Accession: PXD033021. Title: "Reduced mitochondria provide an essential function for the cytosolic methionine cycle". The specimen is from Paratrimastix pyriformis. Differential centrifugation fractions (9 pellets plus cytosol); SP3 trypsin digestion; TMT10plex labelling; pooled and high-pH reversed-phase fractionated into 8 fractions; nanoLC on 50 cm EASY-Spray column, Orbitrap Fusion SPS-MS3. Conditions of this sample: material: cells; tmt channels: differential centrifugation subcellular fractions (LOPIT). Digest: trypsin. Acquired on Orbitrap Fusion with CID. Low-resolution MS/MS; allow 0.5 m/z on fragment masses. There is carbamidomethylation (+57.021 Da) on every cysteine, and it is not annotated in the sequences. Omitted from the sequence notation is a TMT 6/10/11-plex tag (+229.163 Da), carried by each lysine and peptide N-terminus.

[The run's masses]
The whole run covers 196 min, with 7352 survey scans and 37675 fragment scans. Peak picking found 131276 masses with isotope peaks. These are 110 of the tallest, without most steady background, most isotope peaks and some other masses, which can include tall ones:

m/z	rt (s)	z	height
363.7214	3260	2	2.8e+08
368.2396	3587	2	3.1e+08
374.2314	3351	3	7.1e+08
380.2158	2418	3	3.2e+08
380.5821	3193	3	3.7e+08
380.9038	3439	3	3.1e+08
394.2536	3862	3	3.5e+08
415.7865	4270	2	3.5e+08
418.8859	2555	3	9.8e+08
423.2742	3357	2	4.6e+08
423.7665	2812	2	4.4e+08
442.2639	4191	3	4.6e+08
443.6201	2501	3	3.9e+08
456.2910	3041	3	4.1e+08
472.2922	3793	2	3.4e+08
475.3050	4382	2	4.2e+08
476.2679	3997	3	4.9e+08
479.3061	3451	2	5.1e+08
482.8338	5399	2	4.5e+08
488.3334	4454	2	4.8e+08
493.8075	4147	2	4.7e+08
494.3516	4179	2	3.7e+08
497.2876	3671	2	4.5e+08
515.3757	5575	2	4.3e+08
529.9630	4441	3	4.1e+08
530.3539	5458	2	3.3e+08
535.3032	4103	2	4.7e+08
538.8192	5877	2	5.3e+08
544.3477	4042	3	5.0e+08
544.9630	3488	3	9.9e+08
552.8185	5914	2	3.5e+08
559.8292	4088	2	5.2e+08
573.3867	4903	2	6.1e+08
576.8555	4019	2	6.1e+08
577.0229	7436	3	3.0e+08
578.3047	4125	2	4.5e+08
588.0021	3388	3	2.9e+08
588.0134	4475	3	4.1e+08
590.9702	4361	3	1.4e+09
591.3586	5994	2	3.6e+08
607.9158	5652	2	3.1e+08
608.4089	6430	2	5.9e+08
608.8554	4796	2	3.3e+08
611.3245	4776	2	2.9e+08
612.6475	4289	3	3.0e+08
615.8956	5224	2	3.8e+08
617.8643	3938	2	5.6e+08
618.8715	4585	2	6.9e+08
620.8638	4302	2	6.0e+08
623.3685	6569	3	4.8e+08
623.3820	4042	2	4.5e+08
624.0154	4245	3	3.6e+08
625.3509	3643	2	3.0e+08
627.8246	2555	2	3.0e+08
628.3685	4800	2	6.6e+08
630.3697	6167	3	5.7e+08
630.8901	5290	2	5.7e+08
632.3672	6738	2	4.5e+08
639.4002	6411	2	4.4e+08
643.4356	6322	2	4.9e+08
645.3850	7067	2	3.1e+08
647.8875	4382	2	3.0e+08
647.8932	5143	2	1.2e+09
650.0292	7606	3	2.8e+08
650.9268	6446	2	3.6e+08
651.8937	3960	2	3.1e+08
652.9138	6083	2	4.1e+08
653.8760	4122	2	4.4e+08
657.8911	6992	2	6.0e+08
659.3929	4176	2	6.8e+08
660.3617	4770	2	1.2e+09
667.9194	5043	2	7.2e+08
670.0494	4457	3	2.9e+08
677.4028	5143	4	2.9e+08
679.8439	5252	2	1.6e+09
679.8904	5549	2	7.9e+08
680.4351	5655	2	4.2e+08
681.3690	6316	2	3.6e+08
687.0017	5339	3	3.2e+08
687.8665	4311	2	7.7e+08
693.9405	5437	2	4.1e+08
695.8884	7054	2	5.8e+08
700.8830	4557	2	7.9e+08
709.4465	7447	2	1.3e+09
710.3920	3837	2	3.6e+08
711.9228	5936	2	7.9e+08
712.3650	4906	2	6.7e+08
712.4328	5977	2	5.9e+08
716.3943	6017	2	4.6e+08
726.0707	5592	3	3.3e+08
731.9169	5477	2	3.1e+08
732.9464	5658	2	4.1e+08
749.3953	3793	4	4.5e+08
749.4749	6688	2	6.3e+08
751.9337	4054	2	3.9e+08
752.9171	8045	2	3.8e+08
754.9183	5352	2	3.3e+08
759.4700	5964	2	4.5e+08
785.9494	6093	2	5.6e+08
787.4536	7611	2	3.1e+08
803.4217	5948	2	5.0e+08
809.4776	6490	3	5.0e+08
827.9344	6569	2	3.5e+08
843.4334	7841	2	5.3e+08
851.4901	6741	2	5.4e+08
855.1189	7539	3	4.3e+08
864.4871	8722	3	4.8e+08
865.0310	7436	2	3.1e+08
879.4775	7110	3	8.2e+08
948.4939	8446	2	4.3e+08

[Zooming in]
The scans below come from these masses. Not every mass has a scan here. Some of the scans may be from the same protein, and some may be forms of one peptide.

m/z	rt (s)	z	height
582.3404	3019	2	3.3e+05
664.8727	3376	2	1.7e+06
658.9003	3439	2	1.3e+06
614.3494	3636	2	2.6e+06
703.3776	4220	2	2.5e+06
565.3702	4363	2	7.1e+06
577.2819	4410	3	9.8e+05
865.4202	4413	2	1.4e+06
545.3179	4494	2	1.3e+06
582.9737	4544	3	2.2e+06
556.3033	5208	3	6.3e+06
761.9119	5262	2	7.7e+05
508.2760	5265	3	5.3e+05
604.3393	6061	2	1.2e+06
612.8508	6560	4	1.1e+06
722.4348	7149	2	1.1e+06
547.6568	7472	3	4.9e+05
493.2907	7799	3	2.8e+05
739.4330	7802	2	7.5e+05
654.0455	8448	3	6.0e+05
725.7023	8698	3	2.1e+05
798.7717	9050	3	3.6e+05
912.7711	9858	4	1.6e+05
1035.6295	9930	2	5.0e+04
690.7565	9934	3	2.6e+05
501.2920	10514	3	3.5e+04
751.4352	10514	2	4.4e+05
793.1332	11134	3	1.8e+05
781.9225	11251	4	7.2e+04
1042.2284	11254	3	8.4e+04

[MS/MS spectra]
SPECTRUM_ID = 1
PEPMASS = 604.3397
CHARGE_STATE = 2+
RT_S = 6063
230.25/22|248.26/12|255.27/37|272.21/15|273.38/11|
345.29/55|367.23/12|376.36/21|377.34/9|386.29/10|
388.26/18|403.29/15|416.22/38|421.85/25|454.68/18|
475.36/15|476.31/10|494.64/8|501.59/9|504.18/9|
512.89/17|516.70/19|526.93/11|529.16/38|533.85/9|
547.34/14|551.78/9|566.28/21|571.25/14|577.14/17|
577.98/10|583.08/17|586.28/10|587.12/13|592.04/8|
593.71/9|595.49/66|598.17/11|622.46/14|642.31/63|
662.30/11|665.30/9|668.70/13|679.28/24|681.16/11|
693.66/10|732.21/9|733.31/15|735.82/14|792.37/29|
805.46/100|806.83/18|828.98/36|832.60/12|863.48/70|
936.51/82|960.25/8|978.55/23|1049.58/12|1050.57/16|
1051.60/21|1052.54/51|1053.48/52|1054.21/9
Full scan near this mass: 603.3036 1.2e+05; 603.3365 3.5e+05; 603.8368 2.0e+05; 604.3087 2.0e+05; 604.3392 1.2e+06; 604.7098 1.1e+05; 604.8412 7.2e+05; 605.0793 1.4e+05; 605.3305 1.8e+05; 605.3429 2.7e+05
What each peak is:
272.21,y2
403.29,y3
566.28,y4
679.28,y5
792.37,y6
863.48,y7
345.29,b1
416.22,b2
529.16,b3
642.31,b4
805.46,b5
936.51,b6
662.30,y5-17
388.26,a2
595.49,prec-18^2+
Sequence: DALLYMPR
Estimated probability: 99%
Close rivals: nothing close
From: 5'-3' exoribonuclease (PAPYR_5713, A0ABQ8UGZ1)

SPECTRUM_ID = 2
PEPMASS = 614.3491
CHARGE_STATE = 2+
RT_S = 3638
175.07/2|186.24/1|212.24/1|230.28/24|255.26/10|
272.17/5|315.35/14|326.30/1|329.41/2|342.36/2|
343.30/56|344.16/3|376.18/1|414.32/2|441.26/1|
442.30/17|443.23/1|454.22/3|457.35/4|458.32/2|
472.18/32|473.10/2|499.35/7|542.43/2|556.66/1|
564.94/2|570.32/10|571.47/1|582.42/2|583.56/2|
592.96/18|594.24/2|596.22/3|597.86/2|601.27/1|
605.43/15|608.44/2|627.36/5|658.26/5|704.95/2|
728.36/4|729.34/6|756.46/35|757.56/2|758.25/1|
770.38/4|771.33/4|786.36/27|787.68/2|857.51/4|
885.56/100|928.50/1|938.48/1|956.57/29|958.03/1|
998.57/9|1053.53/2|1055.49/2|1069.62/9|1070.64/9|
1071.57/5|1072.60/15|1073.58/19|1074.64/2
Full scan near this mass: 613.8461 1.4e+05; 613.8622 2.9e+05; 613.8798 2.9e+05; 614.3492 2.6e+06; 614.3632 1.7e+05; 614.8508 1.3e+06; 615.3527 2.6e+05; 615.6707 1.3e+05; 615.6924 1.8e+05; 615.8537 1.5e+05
What each peak is:
175.07,y1
272.17,y2
472.18,y4
658.26,y6
729.34,y7
786.36,y8
442.30,b2
499.35,b3
570.32,b4
627.36,b5
756.46,b6
956.57,b8
1053.53,b9
454.22,y4-18
315.35,a1
414.32,a2
542.43,a4
728.36,a6
857.51,a7
343.30,b1 or y3
885.56,y9 or b7
605.43,prec-18^2+
443.23,b2 isotope
473.10,y4 isotope
571.47,b4 isotope
757.56,b6 isotope
Sequence: IVGAGEEAPR
Estimated probability: 99%
Close rivals: nothing close
From: F-box domain-containing protein (PAPYR_3678, A0ABQ8URD8)

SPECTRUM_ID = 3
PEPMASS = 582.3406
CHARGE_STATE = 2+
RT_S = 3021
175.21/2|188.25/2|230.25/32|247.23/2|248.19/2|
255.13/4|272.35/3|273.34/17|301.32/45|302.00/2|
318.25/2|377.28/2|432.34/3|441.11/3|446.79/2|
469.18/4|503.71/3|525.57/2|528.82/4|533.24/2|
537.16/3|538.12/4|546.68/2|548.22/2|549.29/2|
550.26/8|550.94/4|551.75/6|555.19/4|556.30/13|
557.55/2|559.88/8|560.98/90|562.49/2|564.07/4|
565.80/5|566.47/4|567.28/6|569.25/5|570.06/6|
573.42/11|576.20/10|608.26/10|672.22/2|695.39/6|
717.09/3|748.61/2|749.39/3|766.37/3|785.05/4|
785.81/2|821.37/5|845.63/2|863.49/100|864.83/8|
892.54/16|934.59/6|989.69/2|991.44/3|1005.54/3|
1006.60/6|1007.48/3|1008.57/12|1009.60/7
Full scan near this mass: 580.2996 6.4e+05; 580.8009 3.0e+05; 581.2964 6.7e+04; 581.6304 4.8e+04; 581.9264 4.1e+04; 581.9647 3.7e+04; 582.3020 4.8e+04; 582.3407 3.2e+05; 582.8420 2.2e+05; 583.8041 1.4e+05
What each peak is:
175.21,y1
272.35,y2
608.26,y6
695.39,y7
766.37,y8
863.49,y9
301.32,b1
469.18,b3
556.30,b4
821.37,b7
892.54,b8
989.69,b9
255.13,y2-17
749.39,y8-17
273.34,a1
573.42,prec-18^2+
Sequence: APASPPAAPR
Estimated probability: 99%
Close rivals: nothing close
From: Non-SMC condensin II complex subunit D3 L homeolog (PAPYR_733, A0ABQ8V0W3)

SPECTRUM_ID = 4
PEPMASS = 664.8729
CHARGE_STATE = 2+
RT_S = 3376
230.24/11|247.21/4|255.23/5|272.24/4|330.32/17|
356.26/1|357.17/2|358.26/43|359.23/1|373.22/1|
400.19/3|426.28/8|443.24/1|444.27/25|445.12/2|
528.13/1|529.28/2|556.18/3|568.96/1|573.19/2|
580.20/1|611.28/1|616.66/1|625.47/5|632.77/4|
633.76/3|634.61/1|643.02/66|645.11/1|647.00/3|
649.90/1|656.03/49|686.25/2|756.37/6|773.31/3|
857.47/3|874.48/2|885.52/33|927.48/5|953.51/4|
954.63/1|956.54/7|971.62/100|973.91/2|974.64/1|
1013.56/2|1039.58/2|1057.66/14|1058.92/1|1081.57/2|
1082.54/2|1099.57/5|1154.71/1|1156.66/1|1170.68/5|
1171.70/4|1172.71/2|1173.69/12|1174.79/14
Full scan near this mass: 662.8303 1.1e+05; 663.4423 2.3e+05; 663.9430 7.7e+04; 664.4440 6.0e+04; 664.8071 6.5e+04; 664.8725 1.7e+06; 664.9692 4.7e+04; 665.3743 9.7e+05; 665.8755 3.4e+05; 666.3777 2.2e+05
What each peak is:
272.24,y2
373.22,y3
444.27,y4
573.19,y5
773.31,y7
971.62,y9
358.26,b1
885.52,b6
956.54,b7
1057.66,b8
255.23,y2-17
426.28,y4-18
953.51,y9-18
625.47,b4-18
330.32,a1
656.03,prec-18^2+
359.23,b1 isotope
445.12,y4 isotope
954.63,y9-18 isotope
Sequence: QPTSLEATPR
Estimated probability: 99%
Close rivals: nothing close
From: F-box domain-containing protein (PAPYR_3678, A0ABQ8URD8)

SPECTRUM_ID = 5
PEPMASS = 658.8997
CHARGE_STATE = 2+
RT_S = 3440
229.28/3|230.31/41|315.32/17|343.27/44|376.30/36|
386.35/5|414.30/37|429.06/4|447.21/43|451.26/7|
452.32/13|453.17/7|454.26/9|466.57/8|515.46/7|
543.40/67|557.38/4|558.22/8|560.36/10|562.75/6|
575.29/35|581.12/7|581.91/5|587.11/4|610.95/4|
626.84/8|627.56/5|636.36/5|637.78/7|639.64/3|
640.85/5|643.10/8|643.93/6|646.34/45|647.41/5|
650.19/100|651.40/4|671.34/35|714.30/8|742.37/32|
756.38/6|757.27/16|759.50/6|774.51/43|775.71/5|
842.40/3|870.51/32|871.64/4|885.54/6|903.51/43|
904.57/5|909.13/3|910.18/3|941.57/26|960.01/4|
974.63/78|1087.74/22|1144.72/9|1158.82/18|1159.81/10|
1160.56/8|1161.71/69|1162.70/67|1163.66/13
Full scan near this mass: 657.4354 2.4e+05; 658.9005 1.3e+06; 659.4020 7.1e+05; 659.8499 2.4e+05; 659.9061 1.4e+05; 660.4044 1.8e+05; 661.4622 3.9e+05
What each peak is:
376.30,y1
447.21,y2
575.29,y3
646.34,y4
774.51,y5
903.51,y6
452.32,y6^2+
974.63,y7
343.27,b1
414.30,b2
543.40,b3
671.34,b4
742.37,b5
870.51,b6
941.57,b7
557.38,y3-18
885.54,y6-18
315.32,a1
386.35,a2
515.46,a3
650.19,prec-18^2+
647.41,y4 isotope
871.64,b6 isotope
904.57,y6 isotope
Sequence: LAEQAQAK
Estimated probability: 99%
Close rivals: nothing close
From: 5'-3' exoribonuclease (PAPYR_5713, A0ABQ8UGZ1)

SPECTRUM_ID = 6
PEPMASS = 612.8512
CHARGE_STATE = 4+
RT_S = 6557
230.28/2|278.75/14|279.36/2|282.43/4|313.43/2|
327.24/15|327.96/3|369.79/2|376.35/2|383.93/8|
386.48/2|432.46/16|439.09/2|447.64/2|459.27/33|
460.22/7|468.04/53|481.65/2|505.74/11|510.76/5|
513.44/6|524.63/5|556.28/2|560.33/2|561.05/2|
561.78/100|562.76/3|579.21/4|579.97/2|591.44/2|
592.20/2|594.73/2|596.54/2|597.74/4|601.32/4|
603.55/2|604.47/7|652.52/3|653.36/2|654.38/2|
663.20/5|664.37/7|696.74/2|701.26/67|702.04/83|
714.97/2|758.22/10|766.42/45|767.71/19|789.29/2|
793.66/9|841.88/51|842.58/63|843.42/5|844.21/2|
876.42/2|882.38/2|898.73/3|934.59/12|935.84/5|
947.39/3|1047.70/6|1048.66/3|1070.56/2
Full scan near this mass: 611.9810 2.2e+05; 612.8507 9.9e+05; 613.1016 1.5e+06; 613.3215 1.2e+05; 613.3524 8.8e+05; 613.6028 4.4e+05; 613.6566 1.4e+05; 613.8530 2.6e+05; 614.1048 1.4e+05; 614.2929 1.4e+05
What each peak is:
376.35,y1
701.26,y9^2+
758.22,y10^2+
505.74,y10^3+
793.66,y11^2+
841.88,y12^2+
561.78,y12^3+
898.73,y13^2+
459.27,b2
278.75,b3^2+
327.24,b4^2+
766.42,b5
383.93,b5^2+
432.46,b6^2+
934.59,b7
1047.70,b8
468.04,y9^3+ or b7^2+
460.22,b2 isotope
1048.66,b8 isotope
Sequence: TQPPLPAIPFHFRPDEK
Estimated probability: 99%
Close rivals: nothing close
From: EXPERA domain-containing protein (PAPYR_5629, A0ABQ8UPM5)

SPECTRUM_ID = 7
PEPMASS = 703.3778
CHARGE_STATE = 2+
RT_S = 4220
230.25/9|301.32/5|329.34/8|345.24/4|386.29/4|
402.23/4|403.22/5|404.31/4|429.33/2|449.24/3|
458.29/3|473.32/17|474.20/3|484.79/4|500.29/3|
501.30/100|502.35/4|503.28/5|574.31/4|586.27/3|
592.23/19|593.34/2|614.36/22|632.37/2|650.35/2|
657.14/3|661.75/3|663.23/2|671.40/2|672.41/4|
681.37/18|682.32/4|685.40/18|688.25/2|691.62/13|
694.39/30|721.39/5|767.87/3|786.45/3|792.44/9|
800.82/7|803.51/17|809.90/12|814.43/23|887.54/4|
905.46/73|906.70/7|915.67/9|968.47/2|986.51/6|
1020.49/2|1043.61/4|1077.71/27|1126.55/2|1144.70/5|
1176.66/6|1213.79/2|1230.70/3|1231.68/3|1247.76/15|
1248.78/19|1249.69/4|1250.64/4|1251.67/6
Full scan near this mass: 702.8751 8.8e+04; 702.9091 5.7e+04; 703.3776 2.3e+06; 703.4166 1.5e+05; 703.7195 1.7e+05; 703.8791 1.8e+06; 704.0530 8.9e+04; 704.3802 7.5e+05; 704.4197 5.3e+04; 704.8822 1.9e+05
What each peak is:
592.23,y6
721.39,y7
792.44,y8
905.46,y9
1020.49,y10
1077.71,y11
329.34,b1
386.29,b2
501.30,b3
614.36,b4
685.40,b5
814.43,b6
915.67,b7
986.51,b8
1043.61,b9
1144.70,b10
1231.68,b11
345.24,y3-18
402.23,y4-18
403.22,y4-17
574.31,y6-18
968.47,b8-18
1126.55,b10-18
301.32,a1
473.32,a3
786.45,a6
694.39,prec-18^2+
502.35,b3 isotope
593.34,y6 isotope
Sequence: VGDLAETAGTSR
Estimated probability: 99%
Close rivals: nothing close
From: Divalent Anion:Na+ Symporter (PAPYR_10661, A0ABQ8UB76)

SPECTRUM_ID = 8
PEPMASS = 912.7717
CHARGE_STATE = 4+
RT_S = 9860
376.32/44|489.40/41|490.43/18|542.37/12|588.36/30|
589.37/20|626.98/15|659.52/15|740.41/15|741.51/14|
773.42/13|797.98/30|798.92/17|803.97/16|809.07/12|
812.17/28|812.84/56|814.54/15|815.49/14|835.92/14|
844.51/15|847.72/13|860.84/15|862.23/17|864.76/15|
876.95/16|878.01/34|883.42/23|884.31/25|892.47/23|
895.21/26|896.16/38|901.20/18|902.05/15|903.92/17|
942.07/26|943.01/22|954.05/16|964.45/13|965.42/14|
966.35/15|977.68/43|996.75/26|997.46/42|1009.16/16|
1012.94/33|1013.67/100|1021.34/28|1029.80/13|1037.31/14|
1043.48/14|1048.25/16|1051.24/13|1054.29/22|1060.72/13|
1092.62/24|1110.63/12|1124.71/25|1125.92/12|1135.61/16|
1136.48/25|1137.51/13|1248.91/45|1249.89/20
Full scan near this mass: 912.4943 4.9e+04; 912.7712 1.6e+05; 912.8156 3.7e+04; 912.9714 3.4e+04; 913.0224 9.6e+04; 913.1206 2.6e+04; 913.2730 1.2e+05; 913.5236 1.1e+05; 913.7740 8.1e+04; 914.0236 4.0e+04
What each peak is:
376.32,y1
489.40,y2
588.36,y3
659.52,y4
996.75,b8
1124.71,b9
942.07,b15^2+
977.68,b16^2+
1012.94,b17^2+
812.84,y14^2+ or b6
883.42,b7 or y16^2+
490.43,y2 isotope
Sequence: QQAALAAIQQTQLQCAAPISPLADSALAVLK
Estimated probability: 90%
Close rivals: nothing close
From: Acidic fibroblast growth factor intracellular-binding protein (PAPYR_2078, A0ABQ8USI7)

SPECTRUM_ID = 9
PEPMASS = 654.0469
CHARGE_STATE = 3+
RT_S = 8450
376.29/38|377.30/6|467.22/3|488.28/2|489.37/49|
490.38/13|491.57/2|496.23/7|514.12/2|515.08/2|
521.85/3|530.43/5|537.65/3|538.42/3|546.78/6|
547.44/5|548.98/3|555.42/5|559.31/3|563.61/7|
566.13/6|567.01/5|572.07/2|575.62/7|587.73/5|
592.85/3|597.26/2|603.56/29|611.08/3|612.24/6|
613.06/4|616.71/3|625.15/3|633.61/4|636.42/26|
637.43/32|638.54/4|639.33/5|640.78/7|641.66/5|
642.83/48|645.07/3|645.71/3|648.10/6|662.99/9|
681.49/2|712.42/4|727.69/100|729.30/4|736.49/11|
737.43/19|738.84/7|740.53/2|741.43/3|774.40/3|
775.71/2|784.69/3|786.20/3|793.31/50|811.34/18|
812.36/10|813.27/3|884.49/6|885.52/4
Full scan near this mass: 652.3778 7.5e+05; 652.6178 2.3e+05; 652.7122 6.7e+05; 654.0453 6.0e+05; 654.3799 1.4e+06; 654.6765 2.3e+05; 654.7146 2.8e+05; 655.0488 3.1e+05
What each peak is:
376.29,y1
489.37,y2
636.42,y3
737.43,y4
712.42,b4
811.34,b5
662.99,b10^2+
736.49,b11^2+
603.56,b9-18^2+
727.69,b11-18^2+
793.31,b12^2+ or b5-18
377.30,y1 isotope
490.38,y2 isotope
812.36,b5 isotope
Sequence: YTMSVPTTLTFLK
Estimated probability: 85%
Close rivals: nothing close
From: G2/mitotic-specific cyclin-B (PAPYR_103, A0ABQ8UVI8)

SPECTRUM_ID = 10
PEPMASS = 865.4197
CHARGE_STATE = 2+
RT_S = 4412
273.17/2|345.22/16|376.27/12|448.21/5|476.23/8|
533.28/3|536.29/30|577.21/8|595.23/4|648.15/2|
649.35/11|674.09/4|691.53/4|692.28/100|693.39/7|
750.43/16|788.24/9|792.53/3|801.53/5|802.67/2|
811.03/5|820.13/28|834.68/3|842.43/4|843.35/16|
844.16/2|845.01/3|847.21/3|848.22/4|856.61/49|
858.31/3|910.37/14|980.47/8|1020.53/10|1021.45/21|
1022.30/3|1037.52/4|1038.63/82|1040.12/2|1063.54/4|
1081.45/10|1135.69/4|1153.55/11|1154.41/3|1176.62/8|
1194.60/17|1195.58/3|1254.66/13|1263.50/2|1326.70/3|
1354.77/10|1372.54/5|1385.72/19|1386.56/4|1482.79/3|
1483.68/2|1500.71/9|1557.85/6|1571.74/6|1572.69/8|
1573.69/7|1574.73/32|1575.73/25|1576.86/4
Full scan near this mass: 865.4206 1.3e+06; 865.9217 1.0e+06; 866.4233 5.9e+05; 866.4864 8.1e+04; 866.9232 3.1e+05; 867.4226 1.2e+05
What each peak is:
376.27,y1
536.29,y2
649.35,y3
750.43,y4
910.37,y5
1038.63,y6
1153.55,y7
1254.66,y8
1385.72,y9
345.22,b1
476.23,b2
577.21,b3
692.28,b4
820.13,b5
980.47,b6
1081.45,b7
1194.60,b8
1354.77,b9
1020.53,y6-18
1021.45,y6-17
1135.69,y7-18
1063.54,b7-18
1176.62,b8-18
448.21,a2
856.61,prec-18^2+
1022.30,y6-17 isotope
1154.41,y7 isotope
1195.58,b8 isotope
1386.56,y9 isotope
Sequence: DMTDQCTICK
Estimated probability: 99%
Close rivals: nothing close
From: 5'-3' exoribonuclease (PAPYR_5713, A0ABQ8UGZ1)

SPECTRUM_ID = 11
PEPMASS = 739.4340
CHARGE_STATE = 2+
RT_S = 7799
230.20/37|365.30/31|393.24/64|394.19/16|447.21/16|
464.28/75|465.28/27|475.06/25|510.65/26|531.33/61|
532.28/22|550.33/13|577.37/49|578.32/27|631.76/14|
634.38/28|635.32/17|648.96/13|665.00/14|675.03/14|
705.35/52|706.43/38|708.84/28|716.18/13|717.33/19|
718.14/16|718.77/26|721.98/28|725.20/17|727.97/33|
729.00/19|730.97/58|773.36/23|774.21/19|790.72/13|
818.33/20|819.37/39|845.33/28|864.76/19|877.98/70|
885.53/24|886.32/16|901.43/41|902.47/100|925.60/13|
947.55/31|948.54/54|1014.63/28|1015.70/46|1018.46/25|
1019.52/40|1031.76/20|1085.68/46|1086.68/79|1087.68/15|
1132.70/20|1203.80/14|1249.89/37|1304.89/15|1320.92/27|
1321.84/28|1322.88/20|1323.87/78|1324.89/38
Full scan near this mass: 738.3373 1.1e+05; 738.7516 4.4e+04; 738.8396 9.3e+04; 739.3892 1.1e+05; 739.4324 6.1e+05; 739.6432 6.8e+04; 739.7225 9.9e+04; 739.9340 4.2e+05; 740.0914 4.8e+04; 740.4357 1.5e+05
What each peak is:
531.33,y5
773.36,y7
901.43,y9
1014.63,y10
1085.68,y11
393.24,b1
464.28,b2
577.37,b3
634.38,b4
705.35,b5
947.55,b7
1018.46,b8
365.30,a1
394.19,b1 isotope
465.28,b2 isotope
532.28,y5 isotope
Sequence: YALGALEALATR
Estimated probability: 99%
Close rivals: nothing close
From: Non-SMC condensin II complex subunit D3 L homeolog (PAPYR_733, A0ABQ8V0W3)

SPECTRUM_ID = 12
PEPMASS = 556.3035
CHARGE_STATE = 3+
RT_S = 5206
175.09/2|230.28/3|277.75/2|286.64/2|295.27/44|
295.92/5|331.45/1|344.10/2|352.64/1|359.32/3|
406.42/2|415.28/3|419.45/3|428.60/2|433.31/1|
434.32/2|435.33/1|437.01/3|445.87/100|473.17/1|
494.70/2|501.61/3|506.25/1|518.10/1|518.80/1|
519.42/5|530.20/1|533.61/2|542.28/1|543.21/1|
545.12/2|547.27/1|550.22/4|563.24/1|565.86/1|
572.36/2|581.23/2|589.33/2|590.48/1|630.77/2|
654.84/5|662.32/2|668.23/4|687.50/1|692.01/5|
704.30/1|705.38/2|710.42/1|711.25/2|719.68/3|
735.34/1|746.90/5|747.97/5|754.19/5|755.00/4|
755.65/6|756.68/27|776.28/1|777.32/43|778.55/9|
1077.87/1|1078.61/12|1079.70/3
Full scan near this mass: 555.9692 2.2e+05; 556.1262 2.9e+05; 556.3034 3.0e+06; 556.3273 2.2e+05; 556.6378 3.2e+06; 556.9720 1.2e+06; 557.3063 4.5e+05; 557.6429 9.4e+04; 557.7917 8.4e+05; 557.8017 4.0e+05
What each peak is:
295.27,y3^2+
445.87,y5^2+
654.84,y9^2+
359.32,b1
662.32,b4
777.32,b5
1078.61,b7
746.90,b9^2+
1079.70,b7 isotope
Sequence: EFGVDWDGKR
Estimated probability: 99%
Close rivals: nothing close
From: 5'-3' exoribonuclease (PAPYR_5713, A0ABQ8UGZ1)

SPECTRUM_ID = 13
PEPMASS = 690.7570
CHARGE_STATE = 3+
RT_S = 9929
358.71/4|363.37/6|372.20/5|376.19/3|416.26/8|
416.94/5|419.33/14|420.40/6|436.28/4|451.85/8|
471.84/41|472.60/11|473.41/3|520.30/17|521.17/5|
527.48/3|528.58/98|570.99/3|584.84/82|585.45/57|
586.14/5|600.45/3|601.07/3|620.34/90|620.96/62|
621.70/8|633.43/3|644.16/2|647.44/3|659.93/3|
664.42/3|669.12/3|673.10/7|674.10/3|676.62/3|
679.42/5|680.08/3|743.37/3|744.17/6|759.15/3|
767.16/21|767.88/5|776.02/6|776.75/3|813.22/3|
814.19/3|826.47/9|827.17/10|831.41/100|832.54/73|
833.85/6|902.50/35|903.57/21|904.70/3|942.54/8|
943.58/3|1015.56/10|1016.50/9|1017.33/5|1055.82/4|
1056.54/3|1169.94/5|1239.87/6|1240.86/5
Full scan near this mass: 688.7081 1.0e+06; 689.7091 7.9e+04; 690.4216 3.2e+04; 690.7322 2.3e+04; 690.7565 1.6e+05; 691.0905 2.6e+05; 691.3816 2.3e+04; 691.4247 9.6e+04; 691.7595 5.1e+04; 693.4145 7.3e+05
What each peak is:
419.33,y3
520.30,y4
633.43,y5
831.41,y7
416.26,y7^2+
902.50,y8
451.85,y8^2+
1015.56,y9
600.45,y11^2+
664.42,y12^2+
743.37,b5
942.54,b7
471.84,b7^2+
528.58,b8^2+
584.84,b9^2+
1239.87,b10
620.34,b10^2+
776.02,b13^2+
826.47,b14^2+
767.16,b13-18^2+
420.40,y3 isotope
521.17,y4 isotope
903.57,y8 isotope
943.58,b7 isotope
1240.86,b10 isotope
Sequence: LVTTVQALIAPTITPFR
Estimated probability: 99%
Close rivals: nothing close
From: Non-SMC condensin II complex subunit D3 L homeolog (PAPYR_733, A0ABQ8V0W3)

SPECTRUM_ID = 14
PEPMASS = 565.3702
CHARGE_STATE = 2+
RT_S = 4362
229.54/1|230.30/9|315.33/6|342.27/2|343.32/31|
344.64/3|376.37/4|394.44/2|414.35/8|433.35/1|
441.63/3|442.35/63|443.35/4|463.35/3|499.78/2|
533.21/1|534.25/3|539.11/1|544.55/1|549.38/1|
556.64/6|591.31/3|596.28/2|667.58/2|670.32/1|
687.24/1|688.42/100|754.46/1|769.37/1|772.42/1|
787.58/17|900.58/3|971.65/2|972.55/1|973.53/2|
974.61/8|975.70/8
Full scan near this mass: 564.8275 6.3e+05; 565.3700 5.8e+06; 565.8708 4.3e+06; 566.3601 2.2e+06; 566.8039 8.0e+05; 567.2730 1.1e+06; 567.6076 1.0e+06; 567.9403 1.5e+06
What each peak is:
376.37,y1
463.35,y2
534.25,y3
591.31,y4
688.42,y5
344.64,y5^2+
787.58,y6
343.32,b1
442.35,b2
596.28,b4
315.33,a1
414.35,a2
556.64,prec-18^2+
443.35,b2 isotope
Sequence: LVPGASK
Estimated probability: 95%
Close rivals: nothing close
From: 5'-3' exoribonuclease (PAPYR_5713, A0ABQ8UGZ1)

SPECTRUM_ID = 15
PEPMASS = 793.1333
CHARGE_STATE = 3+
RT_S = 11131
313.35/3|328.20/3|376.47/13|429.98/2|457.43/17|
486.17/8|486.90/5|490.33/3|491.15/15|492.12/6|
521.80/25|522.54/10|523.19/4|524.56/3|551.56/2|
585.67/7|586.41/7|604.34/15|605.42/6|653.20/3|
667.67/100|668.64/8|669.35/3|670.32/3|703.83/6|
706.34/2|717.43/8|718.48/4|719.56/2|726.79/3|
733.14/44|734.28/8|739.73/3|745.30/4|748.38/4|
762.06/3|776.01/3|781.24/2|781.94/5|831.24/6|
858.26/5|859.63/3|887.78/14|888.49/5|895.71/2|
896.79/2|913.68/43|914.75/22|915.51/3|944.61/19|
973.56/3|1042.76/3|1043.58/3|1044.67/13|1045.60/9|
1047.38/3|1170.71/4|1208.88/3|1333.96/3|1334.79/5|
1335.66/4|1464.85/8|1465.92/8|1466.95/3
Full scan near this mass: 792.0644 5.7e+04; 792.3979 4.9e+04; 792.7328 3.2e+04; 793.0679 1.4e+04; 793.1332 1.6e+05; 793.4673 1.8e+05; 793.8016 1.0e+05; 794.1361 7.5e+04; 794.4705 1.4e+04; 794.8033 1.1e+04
What each peak is:
376.47,y1
491.15,y2
913.68,y6
457.43,y6^2+
1044.67,y7
1042.76,b8
521.80,b8^2+
1170.71,b9
1333.96,b10
667.67,b10^2+
1464.85,b11
733.14,b11^2+
831.24,b13^2+
887.78,b14^2+
895.71,y6-18
604.34,y3 or y8^2+
492.12,y2 isotope
914.75,y6 isotope
1045.60,y7 isotope
1465.92,b11 isotope
Sequence: TLATELLAQYMPVLLDK
Estimated probability: 99%
Close rivals: nothing close
From: Non-SMC condensin II complex subunit D3 L homeolog (PAPYR_733, A0ABQ8V0W3)

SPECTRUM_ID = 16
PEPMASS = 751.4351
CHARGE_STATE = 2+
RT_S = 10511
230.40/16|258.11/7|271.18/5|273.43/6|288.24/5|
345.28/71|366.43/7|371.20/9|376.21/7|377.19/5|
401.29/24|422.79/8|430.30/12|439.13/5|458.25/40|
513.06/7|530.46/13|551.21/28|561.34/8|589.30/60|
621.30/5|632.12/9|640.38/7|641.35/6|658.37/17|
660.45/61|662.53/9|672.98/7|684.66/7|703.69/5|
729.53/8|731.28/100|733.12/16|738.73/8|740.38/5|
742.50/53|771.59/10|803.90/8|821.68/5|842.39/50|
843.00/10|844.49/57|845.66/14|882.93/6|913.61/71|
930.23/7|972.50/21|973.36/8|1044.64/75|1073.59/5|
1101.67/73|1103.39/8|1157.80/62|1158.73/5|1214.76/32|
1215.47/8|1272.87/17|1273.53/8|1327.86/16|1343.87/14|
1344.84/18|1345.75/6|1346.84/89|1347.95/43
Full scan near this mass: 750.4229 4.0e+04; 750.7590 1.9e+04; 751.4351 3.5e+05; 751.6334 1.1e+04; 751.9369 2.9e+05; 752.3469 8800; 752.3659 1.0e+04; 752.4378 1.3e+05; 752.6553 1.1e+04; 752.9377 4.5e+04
What each peak is:
288.24,y2
401.29,y3
530.46,y4
658.37,y5
771.59,y6
842.39,y7
913.61,y8
1044.64,y9
1157.80,y10
345.28,b1
458.25,b2
589.30,b3
660.45,b4
731.28,b5
844.49,b6
972.50,b7
1101.67,b8
1214.76,b9
1327.86,b10
271.18,y2-17
640.38,y5-18
430.30,a2
561.34,a3
1073.59,a8
742.50,prec-18^2+
845.66,b6 isotope
973.36,b7 isotope
1158.73,y10 isotope
Sequence: DLMAALQELLR
Estimated probability: 99%
Close rivals: nothing close
From: Non-SMC condensin II complex subunit D3 L homeolog (PAPYR_733, A0ABQ8V0W3)

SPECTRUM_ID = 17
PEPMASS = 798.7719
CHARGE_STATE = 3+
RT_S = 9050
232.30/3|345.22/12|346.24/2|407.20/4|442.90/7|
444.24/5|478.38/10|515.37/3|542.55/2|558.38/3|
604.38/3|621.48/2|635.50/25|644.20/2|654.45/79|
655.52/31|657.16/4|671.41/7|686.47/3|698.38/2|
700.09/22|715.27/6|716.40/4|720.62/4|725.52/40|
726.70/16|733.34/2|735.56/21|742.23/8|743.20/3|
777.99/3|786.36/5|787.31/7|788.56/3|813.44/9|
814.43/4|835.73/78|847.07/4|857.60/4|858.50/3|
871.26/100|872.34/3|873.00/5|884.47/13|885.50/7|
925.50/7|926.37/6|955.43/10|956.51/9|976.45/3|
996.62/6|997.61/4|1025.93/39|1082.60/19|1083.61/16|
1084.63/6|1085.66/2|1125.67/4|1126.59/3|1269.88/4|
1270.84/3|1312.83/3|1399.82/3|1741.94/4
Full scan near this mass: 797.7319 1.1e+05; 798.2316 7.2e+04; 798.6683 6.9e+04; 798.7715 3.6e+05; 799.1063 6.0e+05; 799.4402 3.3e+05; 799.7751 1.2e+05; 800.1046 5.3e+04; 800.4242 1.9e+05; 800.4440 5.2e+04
What each peak is:
345.22,y3
444.24,y4
654.45,y6
725.52,y7
925.50,y9
996.62,y10
1125.67,y11
720.62,y13^2+
558.38,b3
671.41,b4
813.44,b6
884.47,b7
955.43,b8
478.38,b8^2+
635.50,b10^2+
700.09,b11^2+
735.56,b12^2+
835.73,b14^2+
871.26,b15^2+
1025.93,b18^2+
655.52,y6 isotope
726.70,y7 isotope
814.43,b6 isotope
885.50,b7 isotope
997.61,y10 isotope
1126.59,y11 isotope
Sequence: AQEIAAAAQWEAEAAPLVLGR
Estimated probability: 99%
Close rivals: nothing close
From: F-box domain-containing protein (PAPYR_3678, A0ABQ8URD8)

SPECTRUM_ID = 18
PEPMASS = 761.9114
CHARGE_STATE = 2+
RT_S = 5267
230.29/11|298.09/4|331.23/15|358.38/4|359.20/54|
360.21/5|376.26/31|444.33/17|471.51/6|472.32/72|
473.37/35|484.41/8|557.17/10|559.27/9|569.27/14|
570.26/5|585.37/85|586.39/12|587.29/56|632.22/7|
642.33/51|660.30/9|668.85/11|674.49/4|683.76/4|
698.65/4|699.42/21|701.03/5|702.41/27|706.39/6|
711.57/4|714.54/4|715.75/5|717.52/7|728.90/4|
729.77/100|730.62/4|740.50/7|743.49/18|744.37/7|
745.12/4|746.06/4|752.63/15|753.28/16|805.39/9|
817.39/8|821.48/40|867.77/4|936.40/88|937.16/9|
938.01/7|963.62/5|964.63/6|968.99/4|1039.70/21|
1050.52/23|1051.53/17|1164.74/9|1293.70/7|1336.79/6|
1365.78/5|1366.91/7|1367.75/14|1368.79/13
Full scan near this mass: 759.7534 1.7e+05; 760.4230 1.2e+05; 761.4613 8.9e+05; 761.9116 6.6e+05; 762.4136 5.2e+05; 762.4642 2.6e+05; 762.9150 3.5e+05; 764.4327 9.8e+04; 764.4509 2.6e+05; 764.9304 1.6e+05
What each peak is:
376.26,y1
473.37,y2
587.29,y3
702.41,y4
817.39,y5
964.63,y6
1051.53,y7
1164.74,y8
359.20,b1
472.32,b2
559.27,b3
706.39,b4
821.48,b5
936.40,b6
1050.52,b7
358.38,y1-18
331.23,a1
444.33,a2
360.21,b1 isotope
Sequence: ELSFDDNPK
Estimated probability: 99%
Close rivals: nothing close
From: Uncharacterized protein (PAPYR_507, A0ABQ8UTT2)

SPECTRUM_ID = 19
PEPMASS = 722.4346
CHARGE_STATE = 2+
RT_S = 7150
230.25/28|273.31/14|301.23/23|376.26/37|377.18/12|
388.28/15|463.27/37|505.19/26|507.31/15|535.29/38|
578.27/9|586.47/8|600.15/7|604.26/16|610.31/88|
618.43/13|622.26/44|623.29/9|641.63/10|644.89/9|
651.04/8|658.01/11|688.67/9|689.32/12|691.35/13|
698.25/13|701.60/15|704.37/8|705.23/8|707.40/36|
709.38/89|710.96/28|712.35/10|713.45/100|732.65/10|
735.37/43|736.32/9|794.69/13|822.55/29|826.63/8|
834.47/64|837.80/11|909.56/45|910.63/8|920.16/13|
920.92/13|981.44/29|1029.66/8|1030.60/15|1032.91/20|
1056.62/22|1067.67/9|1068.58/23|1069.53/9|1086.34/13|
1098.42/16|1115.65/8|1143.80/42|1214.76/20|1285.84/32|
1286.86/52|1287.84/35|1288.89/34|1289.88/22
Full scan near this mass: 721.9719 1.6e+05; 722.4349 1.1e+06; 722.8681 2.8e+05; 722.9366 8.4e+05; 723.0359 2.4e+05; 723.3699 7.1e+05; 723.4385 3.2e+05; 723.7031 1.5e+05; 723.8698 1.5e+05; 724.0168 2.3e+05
What each peak is:
376.26,y1
463.27,y2
610.31,y3
709.38,y4
822.55,y5
909.56,y6
1056.62,y7
1143.80,y8
301.23,b1
388.28,b2
535.29,b3
622.26,b4
735.37,b5
834.47,b6
981.44,b7
1068.58,b8
604.26,b4-18
273.31,a1
507.31,a3
713.45,prec-18^2+
377.18,y1 isotope
623.29,b4 isotope
736.32,b5 isotope
910.63,y6 isotope
1069.53,b8 isotope
Sequence: ASFSIVFSK
Estimated probability: 99%
Close rivals: nothing close
From: Uncharacterized protein (PAPYR_3215, A0ABQ8UQ57)

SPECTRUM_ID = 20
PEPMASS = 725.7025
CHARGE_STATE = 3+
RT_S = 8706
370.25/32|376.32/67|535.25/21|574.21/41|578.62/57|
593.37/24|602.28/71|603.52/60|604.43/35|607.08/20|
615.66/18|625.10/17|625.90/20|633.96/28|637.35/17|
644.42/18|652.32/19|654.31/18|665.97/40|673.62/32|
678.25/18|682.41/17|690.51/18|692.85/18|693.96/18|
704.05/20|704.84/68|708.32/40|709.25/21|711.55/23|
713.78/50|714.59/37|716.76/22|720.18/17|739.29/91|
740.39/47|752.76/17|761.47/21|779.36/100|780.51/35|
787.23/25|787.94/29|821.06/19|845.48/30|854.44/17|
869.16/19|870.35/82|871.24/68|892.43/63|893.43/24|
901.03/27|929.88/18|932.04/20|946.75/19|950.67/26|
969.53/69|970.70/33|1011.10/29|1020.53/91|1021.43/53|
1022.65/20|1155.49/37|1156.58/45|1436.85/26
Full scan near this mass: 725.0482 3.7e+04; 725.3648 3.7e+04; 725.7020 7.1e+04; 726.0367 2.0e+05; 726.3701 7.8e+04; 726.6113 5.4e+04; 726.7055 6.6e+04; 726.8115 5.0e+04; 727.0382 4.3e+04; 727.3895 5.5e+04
What each peak is:
602.28,y4
739.29,y5
370.25,y5^2+
870.35,y6
969.53,y7
1155.49,y8
578.62,y8^2+
929.88,y14^2+
593.37,b3
779.36,b5
892.43,b6
1020.53,b7
787.23,b11^2+
869.16,b12^2+
950.67,b13^2+
644.42,b9-18^2+
740.39,y5 isotope
780.51,b5 isotope
893.43,b6 isotope
970.70,y7 isotope
1021.43,b7 isotope
Sequence: SYLEGLQWVMHYYTR
Estimated probability: 99%
Close rivals: nothing close
From: 5'-3' exoribonuclease (PAPYR_5713, A0ABQ8UGZ1)

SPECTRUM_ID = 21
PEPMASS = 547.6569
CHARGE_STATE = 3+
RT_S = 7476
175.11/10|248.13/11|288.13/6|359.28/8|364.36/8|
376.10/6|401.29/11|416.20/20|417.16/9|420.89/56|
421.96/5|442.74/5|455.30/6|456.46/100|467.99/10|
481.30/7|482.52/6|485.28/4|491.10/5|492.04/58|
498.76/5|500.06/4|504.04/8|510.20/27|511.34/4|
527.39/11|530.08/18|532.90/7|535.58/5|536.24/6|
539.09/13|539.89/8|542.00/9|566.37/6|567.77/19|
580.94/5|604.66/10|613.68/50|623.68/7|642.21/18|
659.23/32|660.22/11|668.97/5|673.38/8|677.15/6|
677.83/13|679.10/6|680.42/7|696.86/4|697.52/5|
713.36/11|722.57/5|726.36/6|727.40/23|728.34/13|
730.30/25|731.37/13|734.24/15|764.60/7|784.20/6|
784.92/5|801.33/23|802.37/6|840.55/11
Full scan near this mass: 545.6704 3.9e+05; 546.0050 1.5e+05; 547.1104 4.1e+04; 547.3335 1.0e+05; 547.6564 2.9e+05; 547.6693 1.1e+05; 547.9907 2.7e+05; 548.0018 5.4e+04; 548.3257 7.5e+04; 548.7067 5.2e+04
What each peak is:
175.11,y1
288.13,y2
359.28,y3
416.20,y4
659.23,y6
730.30,y7
801.33,y8
401.29,y8^2+
485.28,b3
727.40,b5
364.36,b5^2+
840.55,b6
420.89,b6^2+
456.46,b7^2+
492.04,b8^2+
613.68,b10^2+
677.83,b12^2+
642.21,y6-17 or b11^2+
660.22,y6 isotope
728.34,b5 isotope
731.37,y7 isotope
802.37,y8 isotope
Sequence: AALELLAANEGALR
Estimated probability: 99%
Close rivals: nothing close
From: Non-SMC condensin II complex subunit D3 L homeolog (PAPYR_733, A0ABQ8V0W3)

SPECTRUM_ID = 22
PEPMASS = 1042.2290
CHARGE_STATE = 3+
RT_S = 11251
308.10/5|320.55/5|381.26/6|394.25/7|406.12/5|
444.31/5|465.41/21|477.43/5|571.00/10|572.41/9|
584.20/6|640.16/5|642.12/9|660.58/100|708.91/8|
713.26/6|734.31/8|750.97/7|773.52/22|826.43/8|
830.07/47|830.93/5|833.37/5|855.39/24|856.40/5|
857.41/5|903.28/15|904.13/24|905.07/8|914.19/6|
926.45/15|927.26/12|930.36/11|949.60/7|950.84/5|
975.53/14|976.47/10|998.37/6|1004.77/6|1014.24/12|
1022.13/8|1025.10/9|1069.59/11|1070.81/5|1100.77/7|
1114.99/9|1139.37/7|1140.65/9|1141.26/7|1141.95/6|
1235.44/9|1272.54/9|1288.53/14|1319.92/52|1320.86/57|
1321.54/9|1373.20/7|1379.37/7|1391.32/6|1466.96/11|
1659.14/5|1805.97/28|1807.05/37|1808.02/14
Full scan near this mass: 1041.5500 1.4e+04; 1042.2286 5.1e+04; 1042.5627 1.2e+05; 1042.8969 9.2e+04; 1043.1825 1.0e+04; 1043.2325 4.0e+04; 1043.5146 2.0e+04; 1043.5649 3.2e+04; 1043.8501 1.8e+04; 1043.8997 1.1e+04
What each peak is:
855.39,y7
926.45,y8
1319.92,y13
660.58,y13^2+
713.26,b5
826.43,b6
1069.59,b9
1140.65,b10
571.00,b10^2+
708.91,b12^2+
773.52,b13^2+
830.07,b14^2+
1805.97,b15
903.28,b15^2+
1141.26,y22-18^2+
1466.96,y14 or b27-18^2+
856.40,y7 isotope
927.26,y8 isotope
1807.05,b15 isotope
Sequence: LEAVALGDAAFEELFPPGAAAPQWVGLR
Estimated probability: 90%
Close rivals: nothing close
From: F-box domain-containing protein (PAPYR_3678, A0ABQ8URD8)

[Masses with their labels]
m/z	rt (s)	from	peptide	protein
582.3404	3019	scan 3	APASPPAAPR	Non-SMC condensin II complex subunit D3 L homeolog (A0ABQ8V0W3)
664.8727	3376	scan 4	QPTSLEATPR	F-box domain-containing protein (A0ABQ8URD8)
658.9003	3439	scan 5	LAEQAQAK	5'-3' exoribonuclease (A0ABQ8UGZ1)
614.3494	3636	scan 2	IVGAGEEAPR	F-box domain-containing protein (A0ABQ8URD8)
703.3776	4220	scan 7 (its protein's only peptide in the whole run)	VGDLAETAGTSR	Divalent Anion:Na+ Symporter (A0ABQ8UB76) (rests on one peptide)
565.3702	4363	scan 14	LVPGASK	5'-3' exoribonuclease (A0ABQ8UGZ1)
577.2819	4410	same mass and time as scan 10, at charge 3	DMTDQCTICK	5'-3' exoribonuclease (A0ABQ8UGZ1)
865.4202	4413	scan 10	DMTDQCTICK	5'-3' exoribonuclease (A0ABQ8UGZ1)
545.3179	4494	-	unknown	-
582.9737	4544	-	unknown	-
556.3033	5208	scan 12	EFGVDWDGKR	5'-3' exoribonuclease (A0ABQ8UGZ1)
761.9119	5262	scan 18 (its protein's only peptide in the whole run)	ELSFDDNPK	Uncharacterized protein (A0ABQ8UTT2) (rests on one peptide)
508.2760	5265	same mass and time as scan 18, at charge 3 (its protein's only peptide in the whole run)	ELSFDDNPK	Uncharacterized protein (A0ABQ8UTT2) (rests on one peptide)
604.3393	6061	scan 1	DALLYMPR	5'-3' exoribonuclease (A0ABQ8UGZ1)
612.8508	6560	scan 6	TQPPLPAIPFHFRPDEK	EXPERA domain-containing protein (A0ABQ8UPM5)
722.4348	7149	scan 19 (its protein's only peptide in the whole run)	ASFSIVFSK	Uncharacterized protein (A0ABQ8UQ57) (rests on one peptide)
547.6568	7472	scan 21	AALELLAANEGALR	Non-SMC condensin II complex subunit D3 L homeolog (A0ABQ8V0W3)
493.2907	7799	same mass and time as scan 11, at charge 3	YALGALEALATR	Non-SMC condensin II complex subunit D3 L homeolog (A0ABQ8V0W3)
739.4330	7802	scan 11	YALGALEALATR	Non-SMC condensin II complex subunit D3 L homeolog (A0ABQ8V0W3)
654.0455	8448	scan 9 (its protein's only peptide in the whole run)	YTMSVPTTLTFLK	G2/mitotic-specific cyclin-B (A0ABQ8UVI8) (rests on one peptide)
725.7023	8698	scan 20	SYLEGLQWVMHYYTR	5'-3' exoribonuclease (A0ABQ8UGZ1)
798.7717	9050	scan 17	AQEIAAAAQWEAEAAPLVLGR	F-box domain-containing protein (A0ABQ8URD8)
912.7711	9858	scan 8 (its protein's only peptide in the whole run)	QQAALAAIQQTQLQCAAPISPLADSALAVLK	Acidic fibroblast growth factor intracellular-binding protein (A0ABQ8USI7) (rests on one peptide)
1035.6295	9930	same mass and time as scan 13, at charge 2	LVTTVQALIAPTITPFR	Non-SMC condensin II complex subunit D3 L homeolog (A0ABQ8V0W3)
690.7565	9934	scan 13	LVTTVQALIAPTITPFR	Non-SMC condensin II complex subunit D3 L homeolog (A0ABQ8V0W3)
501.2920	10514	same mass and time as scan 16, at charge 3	DLMAALQELLR	Non-SMC condensin II complex subunit D3 L homeolog (A0ABQ8V0W3)
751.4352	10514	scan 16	DLMAALQELLR	Non-SMC condensin II complex subunit D3 L homeolog (A0ABQ8V0W3)
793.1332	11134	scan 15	TLATELLAQYMPVLLDK	Non-SMC condensin II complex subunit D3 L homeolog (A0ABQ8V0W3)
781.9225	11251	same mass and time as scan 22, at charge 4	LEAVALGDAAFEELFPPGAAAPQWVGLR	F-box domain-containing protein (A0ABQ8URD8)
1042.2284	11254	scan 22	LEAVALGDAAFEELFPPGAAAPQWVGLR	F-box domain-containing protein (A0ABQ8URD8)

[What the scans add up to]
- Scans 1, 5, 10, 12, 14 and 20: 6 peptides of 5'-3' exoribonuclease (PAPYR_5713, A0ABQ8UGZ1). These scans cover residues 288-297, 525-531, 636-643, 747-761, 839-848 and 888-895 of its 1106 residues.
- Scans 2, 4, 17 and 22: 4 peptides of F-box domain-containing protein (PAPYR_3678, A0ABQ8URD8). These scans cover residues 142-151, 324-344, 531-540 and 678-705 of its 1064 residues.
- Scans 3, 11, 13, 15, 16 and 21: 6 peptides of Non-SMC condensin II complex subunit D3 L homeolog (PAPYR_733, A0ABQ8V0W3). These scans cover residues 506-522, 713-726, 743-754, 776-785, 1346-1362 and 1744-1754 of its 2655 residues.